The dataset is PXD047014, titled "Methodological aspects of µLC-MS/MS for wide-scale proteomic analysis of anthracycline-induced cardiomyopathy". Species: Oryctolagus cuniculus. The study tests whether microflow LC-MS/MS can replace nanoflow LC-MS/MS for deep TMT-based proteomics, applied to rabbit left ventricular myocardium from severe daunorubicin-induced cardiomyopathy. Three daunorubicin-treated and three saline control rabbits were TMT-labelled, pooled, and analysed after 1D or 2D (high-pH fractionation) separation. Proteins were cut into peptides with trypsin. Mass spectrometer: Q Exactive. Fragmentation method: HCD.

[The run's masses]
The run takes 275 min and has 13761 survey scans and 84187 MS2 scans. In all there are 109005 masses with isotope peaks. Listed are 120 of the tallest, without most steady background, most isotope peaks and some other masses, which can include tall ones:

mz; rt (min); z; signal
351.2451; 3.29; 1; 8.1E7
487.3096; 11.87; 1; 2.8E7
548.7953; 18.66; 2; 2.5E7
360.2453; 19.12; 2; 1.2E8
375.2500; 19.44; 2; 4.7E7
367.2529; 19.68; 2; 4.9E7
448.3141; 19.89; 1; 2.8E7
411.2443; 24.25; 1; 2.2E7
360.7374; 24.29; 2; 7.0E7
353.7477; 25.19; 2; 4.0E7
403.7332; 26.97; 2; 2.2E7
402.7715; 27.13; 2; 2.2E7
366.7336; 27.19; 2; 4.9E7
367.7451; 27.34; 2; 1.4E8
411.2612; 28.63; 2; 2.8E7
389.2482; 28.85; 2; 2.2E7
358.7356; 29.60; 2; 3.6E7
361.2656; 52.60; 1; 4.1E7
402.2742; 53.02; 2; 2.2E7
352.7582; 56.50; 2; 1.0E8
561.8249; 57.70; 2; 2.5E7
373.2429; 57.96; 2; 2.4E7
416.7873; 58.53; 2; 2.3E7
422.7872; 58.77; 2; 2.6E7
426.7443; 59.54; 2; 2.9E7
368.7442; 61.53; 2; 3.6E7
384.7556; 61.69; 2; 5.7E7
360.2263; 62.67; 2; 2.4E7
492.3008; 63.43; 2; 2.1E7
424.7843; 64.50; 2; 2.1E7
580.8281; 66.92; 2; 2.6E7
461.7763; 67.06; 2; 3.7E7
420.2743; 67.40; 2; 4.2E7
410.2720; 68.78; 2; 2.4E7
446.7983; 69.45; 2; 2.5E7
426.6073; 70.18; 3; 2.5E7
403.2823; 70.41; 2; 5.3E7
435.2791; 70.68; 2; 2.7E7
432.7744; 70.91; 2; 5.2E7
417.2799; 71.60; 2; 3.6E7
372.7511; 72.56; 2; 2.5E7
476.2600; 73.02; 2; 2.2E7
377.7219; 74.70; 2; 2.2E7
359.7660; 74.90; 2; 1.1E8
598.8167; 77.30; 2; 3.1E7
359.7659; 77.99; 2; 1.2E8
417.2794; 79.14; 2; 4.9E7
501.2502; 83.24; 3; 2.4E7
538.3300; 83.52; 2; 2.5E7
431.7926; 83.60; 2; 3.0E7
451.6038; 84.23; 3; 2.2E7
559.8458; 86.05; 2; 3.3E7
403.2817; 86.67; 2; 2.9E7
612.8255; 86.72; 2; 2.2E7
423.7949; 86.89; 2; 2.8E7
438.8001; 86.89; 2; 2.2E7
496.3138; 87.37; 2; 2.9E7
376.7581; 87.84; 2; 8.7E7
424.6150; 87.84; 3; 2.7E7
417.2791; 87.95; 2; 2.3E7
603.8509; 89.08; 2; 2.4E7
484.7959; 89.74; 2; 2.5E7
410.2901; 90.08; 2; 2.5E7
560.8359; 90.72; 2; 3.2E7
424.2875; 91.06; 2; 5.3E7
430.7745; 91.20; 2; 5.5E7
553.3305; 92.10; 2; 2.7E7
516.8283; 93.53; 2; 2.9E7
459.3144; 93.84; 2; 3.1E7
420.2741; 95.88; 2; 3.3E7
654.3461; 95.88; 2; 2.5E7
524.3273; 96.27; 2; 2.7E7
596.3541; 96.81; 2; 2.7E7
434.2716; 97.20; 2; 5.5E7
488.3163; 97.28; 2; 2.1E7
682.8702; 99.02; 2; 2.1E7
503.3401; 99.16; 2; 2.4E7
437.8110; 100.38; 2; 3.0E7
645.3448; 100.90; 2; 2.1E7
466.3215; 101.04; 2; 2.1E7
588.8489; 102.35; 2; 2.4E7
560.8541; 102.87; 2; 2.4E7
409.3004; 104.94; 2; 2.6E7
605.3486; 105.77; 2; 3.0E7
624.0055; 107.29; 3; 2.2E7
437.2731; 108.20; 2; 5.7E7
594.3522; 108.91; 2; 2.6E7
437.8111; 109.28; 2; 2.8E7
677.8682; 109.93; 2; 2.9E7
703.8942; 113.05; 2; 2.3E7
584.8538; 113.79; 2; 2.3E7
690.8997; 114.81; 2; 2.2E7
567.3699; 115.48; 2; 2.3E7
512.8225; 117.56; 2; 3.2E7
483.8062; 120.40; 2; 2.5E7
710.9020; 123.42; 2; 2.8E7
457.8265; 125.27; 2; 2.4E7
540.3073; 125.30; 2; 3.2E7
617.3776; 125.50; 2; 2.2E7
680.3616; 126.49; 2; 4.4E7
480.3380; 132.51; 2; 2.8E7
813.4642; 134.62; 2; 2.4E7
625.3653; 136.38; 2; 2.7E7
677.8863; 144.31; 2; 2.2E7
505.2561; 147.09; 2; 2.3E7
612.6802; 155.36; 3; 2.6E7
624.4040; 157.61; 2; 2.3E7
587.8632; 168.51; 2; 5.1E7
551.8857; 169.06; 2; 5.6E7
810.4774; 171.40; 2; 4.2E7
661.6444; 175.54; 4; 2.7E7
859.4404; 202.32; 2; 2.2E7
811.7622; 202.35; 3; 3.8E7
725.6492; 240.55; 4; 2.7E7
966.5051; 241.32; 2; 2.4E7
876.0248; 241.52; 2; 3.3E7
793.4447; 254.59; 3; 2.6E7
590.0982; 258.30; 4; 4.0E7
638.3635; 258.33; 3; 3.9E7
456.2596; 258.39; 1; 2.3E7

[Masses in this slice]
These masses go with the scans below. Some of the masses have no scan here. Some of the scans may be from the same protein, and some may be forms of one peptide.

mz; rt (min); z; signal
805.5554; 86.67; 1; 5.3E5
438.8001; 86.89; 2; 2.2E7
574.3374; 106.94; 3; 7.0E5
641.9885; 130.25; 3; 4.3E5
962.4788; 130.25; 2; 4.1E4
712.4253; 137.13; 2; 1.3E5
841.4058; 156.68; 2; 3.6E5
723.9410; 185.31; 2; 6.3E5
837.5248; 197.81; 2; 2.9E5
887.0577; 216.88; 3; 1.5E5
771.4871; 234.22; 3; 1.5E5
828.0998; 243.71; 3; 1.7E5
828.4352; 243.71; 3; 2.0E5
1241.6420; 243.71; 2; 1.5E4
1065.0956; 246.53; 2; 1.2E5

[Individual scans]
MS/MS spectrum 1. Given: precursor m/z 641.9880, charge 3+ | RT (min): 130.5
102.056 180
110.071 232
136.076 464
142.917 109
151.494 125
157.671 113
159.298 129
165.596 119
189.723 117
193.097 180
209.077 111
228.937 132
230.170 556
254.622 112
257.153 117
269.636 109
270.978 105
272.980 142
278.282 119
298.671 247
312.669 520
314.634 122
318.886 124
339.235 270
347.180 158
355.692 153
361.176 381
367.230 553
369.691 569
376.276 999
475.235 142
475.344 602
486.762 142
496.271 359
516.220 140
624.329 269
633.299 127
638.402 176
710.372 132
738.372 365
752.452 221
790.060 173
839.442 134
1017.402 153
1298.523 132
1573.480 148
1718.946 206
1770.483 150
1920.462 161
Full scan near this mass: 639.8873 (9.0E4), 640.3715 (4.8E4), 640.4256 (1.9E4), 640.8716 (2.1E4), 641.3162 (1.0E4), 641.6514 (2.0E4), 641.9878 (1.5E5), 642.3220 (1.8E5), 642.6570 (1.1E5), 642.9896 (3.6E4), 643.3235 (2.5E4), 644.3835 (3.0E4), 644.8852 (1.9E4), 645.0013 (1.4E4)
Best hit: (+229.16)-HEQNIDC(+45.99)GGGYVK(+229.16) (very strong)
From: Calreticulin (CALR, P15253)
Assigned peaks:
376.276	y1
475.344	y2
638.402	y3
752.452	y5
367.230	b1
496.271	b2
624.329	b3
312.669	b3(2+)
738.372	b4
369.691	b4(2+)
361.176	b4-17(2+)
475.235	b6-17(2+)
339.235	a1
102.056	immonium E
110.071	immonium H
136.076	immonium Y
230.170	whole tag

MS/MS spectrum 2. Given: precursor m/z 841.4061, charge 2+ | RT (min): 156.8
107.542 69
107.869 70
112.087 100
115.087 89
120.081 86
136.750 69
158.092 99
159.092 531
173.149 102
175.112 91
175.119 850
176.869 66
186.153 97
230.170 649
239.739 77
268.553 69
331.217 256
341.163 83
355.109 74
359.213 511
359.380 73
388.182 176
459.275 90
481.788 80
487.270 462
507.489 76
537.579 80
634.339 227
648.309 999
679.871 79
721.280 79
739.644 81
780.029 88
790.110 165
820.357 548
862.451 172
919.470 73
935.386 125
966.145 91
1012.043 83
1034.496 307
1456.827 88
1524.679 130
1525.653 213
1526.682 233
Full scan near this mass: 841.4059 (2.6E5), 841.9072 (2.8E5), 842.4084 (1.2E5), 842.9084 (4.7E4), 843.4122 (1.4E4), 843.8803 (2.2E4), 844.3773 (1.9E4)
Best hit: (+229.16)-EQFLDGDGWTER (very strong)
From: Calreticulin (CALR, P15253)
Assigned peaks:
175.119	y1
648.309	y5
820.357	y7
935.386	y8
359.213	b1
487.270	b2
634.339	b3
862.451	b5
919.470	b6
1034.496	b7
158.092	y1-17
388.182	y3-17
331.217	a1
459.275	a2
112.087	immonium R-17
120.081	immonium F
159.092	immonium W
230.170	whole tag

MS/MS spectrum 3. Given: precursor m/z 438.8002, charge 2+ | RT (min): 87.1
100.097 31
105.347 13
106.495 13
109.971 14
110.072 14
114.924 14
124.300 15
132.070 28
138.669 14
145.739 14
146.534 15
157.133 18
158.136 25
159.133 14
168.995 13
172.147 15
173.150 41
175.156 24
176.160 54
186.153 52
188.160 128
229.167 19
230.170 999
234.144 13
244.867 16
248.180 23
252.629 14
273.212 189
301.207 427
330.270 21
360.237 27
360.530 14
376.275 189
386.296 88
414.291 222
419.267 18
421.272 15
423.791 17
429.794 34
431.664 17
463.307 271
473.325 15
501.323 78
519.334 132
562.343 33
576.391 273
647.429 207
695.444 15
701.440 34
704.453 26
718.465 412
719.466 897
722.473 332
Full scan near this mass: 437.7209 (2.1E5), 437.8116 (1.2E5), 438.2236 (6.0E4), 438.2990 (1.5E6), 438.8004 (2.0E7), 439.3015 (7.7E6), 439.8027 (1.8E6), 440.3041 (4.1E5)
Best hit: unknown

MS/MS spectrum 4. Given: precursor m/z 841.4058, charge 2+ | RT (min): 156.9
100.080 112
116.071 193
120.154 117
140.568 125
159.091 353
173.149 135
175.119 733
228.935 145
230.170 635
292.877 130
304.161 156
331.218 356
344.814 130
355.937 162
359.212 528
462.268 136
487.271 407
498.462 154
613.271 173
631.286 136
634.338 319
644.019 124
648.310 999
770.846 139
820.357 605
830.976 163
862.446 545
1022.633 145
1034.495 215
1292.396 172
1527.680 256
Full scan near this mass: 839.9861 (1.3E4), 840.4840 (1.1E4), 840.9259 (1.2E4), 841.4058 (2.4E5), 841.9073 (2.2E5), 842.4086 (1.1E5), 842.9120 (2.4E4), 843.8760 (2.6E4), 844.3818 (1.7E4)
The same precursor as scan 2 and at about the same time. Recurring here: that scan's b1, b2, b3, b5, b7, y1, y5 and y7.
Best hit: (+229.16)-EQFLDGDGWTER (very strong)
From: Calreticulin (CALR, P15253)
Assigned peaks:
175.119	y1
304.161	y2
648.310	y5
820.357	y7
359.212	b1
487.271	b2
634.338	b3
862.446	b5
1034.495	b7
631.286	y5-17
331.218	a1
159.091	immonium W
230.170	whole tag

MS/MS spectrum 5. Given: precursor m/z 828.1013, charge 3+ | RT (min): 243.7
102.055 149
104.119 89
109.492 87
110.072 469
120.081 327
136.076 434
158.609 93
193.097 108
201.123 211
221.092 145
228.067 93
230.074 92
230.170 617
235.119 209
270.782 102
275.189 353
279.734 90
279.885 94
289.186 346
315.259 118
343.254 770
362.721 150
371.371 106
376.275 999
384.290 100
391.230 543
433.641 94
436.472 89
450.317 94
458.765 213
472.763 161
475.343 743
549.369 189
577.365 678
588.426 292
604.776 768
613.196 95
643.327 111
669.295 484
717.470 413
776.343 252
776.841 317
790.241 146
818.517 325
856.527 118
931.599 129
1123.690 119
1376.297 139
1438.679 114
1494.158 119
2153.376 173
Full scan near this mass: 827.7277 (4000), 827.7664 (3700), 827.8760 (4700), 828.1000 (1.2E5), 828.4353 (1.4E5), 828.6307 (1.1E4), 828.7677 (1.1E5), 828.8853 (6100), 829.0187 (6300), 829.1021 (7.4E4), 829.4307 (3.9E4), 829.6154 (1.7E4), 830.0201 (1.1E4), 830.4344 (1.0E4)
Best hit: (+229.16)-IPHFGYC(+45.99)DEVDLTELVK(+229.16) (very strong)
From: Dihydrolipoamide acetyltransferase component of pyruvate dehydrogenase complex (DBT, G1T701)
Assigned peaks:
376.275	y1
475.343	y2
588.426	y3
717.470	y4
818.517	y5
931.599	y6
343.254	b1
577.365	b3
289.186	b3(2+)
362.721	b4(2+)
391.230	b5(2+)
472.763	b6(2+)
604.776	b8(2+)
669.295	b9(2+)
776.343	b11(2+)
315.259	a1
549.369	a3
193.097	internal GY-28
221.092	internal GY
235.119	internal PH
102.055	immonium E
110.072	immonium H
120.081	immonium F
136.076	immonium Y
230.170	whole tag
776.841	b11(2+) isotope

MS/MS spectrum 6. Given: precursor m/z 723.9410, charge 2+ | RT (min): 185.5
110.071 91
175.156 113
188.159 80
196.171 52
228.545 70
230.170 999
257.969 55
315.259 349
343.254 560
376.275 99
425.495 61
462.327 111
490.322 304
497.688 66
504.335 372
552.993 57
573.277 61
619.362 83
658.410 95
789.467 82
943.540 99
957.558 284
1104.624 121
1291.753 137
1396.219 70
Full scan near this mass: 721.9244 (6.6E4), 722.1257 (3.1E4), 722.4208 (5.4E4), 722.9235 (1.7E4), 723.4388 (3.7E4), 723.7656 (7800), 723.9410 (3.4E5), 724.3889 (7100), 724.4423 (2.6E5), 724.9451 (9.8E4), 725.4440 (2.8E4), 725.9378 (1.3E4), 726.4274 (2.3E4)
Best hit: (+229.16)-LFPAGLDQK(+229.16) (very strong)
From: Calreticulin (CALR, P15253)
Assigned peaks:
376.275	y1
504.335	y2
619.362	y3
789.467	y5
957.558	y7
1104.624	y8
343.254	b1
490.322	b2
658.410	b4
943.540	b7
315.259	a1
462.327	a2
230.170	whole tag

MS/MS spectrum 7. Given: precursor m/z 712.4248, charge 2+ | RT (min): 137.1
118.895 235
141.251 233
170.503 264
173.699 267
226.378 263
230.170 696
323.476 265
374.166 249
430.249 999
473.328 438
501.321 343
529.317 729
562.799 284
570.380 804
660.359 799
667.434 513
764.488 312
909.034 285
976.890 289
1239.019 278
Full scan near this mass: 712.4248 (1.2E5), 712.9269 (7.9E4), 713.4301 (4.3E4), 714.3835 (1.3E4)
Best hit: (+229.16)-AEVMPPPPK(+229.16) (very strong)
From: Dihydrolipoamide acetyltransferase component of pyruvate dehydrogenase complex (DBT, G1T701)
Assigned peaks:
473.328	y2
570.380	y3
667.434	y4
764.488	y5
430.249	b2
529.317	b3
660.359	b4
501.321	a3
230.170	whole tag

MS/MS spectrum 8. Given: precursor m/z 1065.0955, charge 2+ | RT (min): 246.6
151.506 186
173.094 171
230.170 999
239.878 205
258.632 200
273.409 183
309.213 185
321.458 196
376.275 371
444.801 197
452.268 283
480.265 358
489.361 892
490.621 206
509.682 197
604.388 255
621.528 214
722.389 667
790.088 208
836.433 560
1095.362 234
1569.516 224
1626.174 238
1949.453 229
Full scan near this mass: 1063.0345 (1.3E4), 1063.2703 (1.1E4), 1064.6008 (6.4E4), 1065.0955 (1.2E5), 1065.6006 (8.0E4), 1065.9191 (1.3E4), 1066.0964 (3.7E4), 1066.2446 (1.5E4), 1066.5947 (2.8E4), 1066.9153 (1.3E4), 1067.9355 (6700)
Best hit: (+229.16)-SYLENPSFMLLDLK(+229.16) isolated at M+1 (strong)
From: Dihydrolipoamide acetyltransferase component of pyruvate dehydrogenase complex (DBT, G1T701)
Assigned peaks:
376.275	y1
489.361	y2
604.388	y3
480.265	b2
722.389	b4
836.433	b5
452.268	a2
230.170	whole tag

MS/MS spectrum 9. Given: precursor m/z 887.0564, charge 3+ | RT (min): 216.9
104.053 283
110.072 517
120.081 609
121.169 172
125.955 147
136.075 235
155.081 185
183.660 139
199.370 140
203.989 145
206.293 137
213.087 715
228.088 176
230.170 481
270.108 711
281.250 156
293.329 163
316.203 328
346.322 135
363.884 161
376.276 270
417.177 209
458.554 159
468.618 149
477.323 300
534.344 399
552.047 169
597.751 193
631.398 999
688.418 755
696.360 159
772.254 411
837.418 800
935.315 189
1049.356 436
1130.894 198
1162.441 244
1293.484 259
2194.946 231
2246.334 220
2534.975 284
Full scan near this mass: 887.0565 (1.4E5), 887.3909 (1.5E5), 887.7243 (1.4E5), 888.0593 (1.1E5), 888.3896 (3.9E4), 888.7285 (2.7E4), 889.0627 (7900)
Best hit: DMHGDSEYNIMFGPDIC(+45.99)GPGTK(+229.16) (very strong)
From: Calreticulin (CALR, P15253)
Assigned peaks:
376.276	y1
477.323	y2
534.344	y3
631.398	y4
316.203	y4(2+)
688.418	y5
837.418	y6
772.254	b7
935.315	b8
1049.356	b9
1162.441	b10
1293.484	b11
155.081	internal GP
213.087	internal PD
270.108	internal GPD
417.177	internal FGPD
104.053	immonium M
110.072	immonium H
120.081	immonium F
136.075	immonium Y
230.170	whole tag

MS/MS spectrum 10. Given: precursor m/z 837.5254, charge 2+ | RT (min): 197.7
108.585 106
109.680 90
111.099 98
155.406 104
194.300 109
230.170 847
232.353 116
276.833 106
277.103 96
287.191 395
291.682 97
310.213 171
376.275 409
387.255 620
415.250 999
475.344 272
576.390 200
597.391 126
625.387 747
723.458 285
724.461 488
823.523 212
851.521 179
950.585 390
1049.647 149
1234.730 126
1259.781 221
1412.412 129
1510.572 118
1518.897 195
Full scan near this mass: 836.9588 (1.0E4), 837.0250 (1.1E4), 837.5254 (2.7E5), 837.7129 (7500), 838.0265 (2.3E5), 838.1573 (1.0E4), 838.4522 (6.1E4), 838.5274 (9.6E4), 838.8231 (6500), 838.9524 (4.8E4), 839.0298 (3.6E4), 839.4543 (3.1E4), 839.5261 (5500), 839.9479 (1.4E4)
Best hit: (+229.16)-GQPLVVQFTVK(+229.16) (very strong)
From: Calreticulin (CALR, P15253)
Assigned peaks:
376.275	y1
475.344	y2
576.390	y3
723.458	y4
851.521	y5
950.585	y6
1049.647	y7
1259.781	y9
287.191	b1
415.250	b2
625.387	b4
724.461	b5
823.523	b6
387.255	a2
597.391	a4
310.213	internal PLV
230.170	whole tag

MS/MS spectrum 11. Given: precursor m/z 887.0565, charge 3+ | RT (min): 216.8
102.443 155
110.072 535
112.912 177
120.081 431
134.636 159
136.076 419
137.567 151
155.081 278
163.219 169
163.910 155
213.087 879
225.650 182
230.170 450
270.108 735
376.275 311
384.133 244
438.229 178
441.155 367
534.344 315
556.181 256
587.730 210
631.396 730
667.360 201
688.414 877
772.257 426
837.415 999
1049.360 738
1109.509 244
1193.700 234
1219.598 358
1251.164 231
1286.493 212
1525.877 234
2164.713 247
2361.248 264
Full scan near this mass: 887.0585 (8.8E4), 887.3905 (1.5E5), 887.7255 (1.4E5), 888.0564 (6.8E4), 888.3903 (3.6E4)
Same precursor as scan 9 and at about the same time. Recurring here: that scan's b7, b9, y1, y3, y4, y5 and y6.
Best hit: DMHGDSEYNIMFGPDIC(+45.99)GPGTK(+229.16) (very strong)
From: Calreticulin (CALR, P15253)
Assigned peaks:
376.275	y1
534.344	y3
631.396	y4
688.414	y5
837.415	y6
1219.598	y10
384.133	b3
441.155	b4
556.181	b5
772.257	b7
1049.360	b9
155.081	internal GP
213.087	internal PD
270.108	internal GPD
110.072	immonium H
120.081	immonium F
136.076	immonium Y
230.170	whole tag

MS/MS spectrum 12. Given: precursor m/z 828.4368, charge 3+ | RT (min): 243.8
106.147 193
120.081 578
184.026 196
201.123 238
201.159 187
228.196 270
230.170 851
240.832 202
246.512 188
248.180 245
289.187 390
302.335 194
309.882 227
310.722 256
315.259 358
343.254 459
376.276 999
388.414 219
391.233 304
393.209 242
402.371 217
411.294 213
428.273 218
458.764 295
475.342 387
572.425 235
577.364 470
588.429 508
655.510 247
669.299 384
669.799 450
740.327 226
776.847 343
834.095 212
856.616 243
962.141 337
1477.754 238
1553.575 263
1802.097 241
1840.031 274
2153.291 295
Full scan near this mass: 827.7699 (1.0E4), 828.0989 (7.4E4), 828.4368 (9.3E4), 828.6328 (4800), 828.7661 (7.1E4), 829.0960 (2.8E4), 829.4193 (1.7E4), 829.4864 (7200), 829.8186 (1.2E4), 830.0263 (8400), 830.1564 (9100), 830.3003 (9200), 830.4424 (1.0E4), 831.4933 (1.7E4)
Best hit: (+229.16)-IPHFGYC(+45.99)DEVDLTELVK(+229.16) isolated at M+1 (strong)
From: Dihydrolipoamide acetyltransferase component of pyruvate dehydrogenase complex (DBT, G1T701)
Assigned peaks:
376.276	y1
475.342	y2
588.429	y3
343.254	b1
577.364	b3
289.187	b3(2+)
391.233	b5(2+)
669.299	b9(2+)
315.259	a1
120.081	immonium F
230.170	whole tag
669.799	b9(2+) isotope

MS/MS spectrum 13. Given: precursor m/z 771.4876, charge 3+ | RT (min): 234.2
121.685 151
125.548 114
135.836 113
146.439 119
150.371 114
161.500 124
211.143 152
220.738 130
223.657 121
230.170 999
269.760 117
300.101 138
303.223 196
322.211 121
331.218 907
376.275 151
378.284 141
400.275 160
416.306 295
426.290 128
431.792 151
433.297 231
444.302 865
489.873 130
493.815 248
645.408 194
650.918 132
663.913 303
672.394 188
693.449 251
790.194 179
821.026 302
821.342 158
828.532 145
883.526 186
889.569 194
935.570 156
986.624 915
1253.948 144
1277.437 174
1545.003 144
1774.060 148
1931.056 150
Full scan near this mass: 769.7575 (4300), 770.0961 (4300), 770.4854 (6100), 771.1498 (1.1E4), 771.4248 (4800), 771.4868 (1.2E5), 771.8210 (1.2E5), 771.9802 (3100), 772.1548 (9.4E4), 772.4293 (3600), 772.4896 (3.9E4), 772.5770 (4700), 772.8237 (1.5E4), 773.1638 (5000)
Best hit: (+229.16)-TIPMPISK(+229.16)PPVFIGK(+229.16) (very strong)
From: Dihydrolipoamide acetyltransferase component of pyruvate dehydrogenase complex (DBT, G1T701)
Assigned peaks:
376.275	y1
433.297	y2
693.449	y4
889.569	y6
986.624	y7
493.815	y7(2+)
821.026	y11(2+)
331.218	b1
444.302	b2
672.394	b4
663.913	b8(2+)
426.290	b2-18
303.223	a1
416.306	a2
211.143	internal IP
883.526	internal PMPISK(+229.16)
230.170	whole tag

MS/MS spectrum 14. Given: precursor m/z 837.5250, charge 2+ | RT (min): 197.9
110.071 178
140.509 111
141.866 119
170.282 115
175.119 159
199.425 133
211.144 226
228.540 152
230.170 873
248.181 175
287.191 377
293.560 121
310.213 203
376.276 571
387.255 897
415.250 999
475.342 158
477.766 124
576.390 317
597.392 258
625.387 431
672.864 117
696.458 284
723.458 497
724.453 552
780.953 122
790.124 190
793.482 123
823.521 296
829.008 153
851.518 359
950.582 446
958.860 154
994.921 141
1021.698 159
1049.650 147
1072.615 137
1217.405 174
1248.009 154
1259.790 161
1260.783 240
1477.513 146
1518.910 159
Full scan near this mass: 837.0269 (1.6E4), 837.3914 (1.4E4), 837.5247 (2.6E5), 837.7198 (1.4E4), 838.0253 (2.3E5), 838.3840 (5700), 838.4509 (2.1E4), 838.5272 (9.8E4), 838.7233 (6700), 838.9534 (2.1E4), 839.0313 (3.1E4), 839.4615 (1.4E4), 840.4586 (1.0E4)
The same precursor as scan 10 and at about the same time. The peaks in common include scan 10's y1, y2, y3, y4, y5, y6, y7 and y9.
Best hit: (+229.16)-GQPLVVQFTVK(+229.16) (very strong)
From: Calreticulin (CALR, P15253)
Assigned peaks:
376.276	y1
475.342	y2
576.390	y3
723.458	y4
851.518	y5
950.582	y6
1049.650	y7
1259.790	y9
287.191	b1
415.250	b2
625.387	b4
724.453	b5
823.521	b6
387.255	a2
597.392	a4
696.458	a5
829.008	prec-17(2+)
211.144	internal PL
310.213	internal PLV
230.170	whole tag
1260.783	y9 isotope

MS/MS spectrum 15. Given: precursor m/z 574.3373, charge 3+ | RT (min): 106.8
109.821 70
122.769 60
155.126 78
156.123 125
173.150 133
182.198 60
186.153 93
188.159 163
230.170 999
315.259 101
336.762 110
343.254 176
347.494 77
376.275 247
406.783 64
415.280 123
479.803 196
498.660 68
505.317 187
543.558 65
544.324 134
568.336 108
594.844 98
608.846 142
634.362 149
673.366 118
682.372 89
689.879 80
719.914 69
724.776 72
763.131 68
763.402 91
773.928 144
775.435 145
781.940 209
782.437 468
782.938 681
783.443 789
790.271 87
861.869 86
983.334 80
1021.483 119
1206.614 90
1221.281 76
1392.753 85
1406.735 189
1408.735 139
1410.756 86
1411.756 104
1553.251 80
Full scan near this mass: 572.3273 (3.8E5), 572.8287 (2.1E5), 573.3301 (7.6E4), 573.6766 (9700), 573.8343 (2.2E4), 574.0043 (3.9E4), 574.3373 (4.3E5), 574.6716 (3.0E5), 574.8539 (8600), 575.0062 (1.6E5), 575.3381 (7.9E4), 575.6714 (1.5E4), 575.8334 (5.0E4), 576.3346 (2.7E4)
Best hit: (+229.16)-LK(+229.16)EEEEEK(+229.16) (very strong)
From: Calreticulin (CALR, P15253)
Assigned peaks:
376.275	y1
505.317	y2
634.362	y3
763.402	y4
1021.483	y6
689.879	y7(2+)
343.254	b1
415.280	b3(2+)
479.803	b4(2+)
544.324	b5(2+)
608.846	b6(2+)
673.366	b7(2+)
315.259	a1
568.336	prec-18(3+)
230.170	whole tag

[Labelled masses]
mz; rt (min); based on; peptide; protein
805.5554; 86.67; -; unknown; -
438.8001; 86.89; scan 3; unknown; -
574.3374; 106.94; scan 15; (+229.16)-LK(+229.16)EEEEEK(+229.16); CALR
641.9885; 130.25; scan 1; (+229.16)-HEQNIDC(+45.99)GGGYVK(+229.16); CALR
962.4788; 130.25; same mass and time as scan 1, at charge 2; (+229.16)-HEQNIDC(+45.99)GGGYVK(+229.16); CALR
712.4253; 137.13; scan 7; (+229.16)-AEVMPPPPK(+229.16); DBT
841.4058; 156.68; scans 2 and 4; (+229.16)-EQFLDGDGWTER; CALR
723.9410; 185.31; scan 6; (+229.16)-LFPAGLDQK(+229.16); CALR
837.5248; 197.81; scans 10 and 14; (+229.16)-GQPLVVQFTVK(+229.16); CALR
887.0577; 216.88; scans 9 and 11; DMHGDSEYNIMFGPDIC(+45.99)GPGTK(+229.16); CALR
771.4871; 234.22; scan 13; (+229.16)-TIPMPISK(+229.16)PPVFIGK(+229.16); DBT
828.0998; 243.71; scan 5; (+229.16)-IPHFGYC(+45.99)DEVDLTELVK(+229.16); DBT
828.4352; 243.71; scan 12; (+229.16)-IPHFGYC(+45.99)DEVDLTELVK(+229.16) isolated at M+1; DBT
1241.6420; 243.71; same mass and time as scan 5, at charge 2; (+229.16)-IPHFGYC(+45.99)DEVDLTELVK(+229.16); DBT
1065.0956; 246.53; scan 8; (+229.16)-SYLENPSFMLLDLK(+229.16) isolated at M+1; DBT

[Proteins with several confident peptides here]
- Scans 1, 2, 4, 6, 9, 10, 11, 14 and 15: 6 peptides of Calreticulin (CALR, P15253). These scans cover residues 25-36, 88-142 and 367-374 of its 418 residues.
- Scans 5, 7, 8, 12 and 13: 4 peptides of Dihydrolipoamide acetyltransferase component of pyruvate dehydrogenase complex (DBT, G1T701). These scans cover residues 223-231, 236-250, 273-289 and 469-482 of its 482 residues.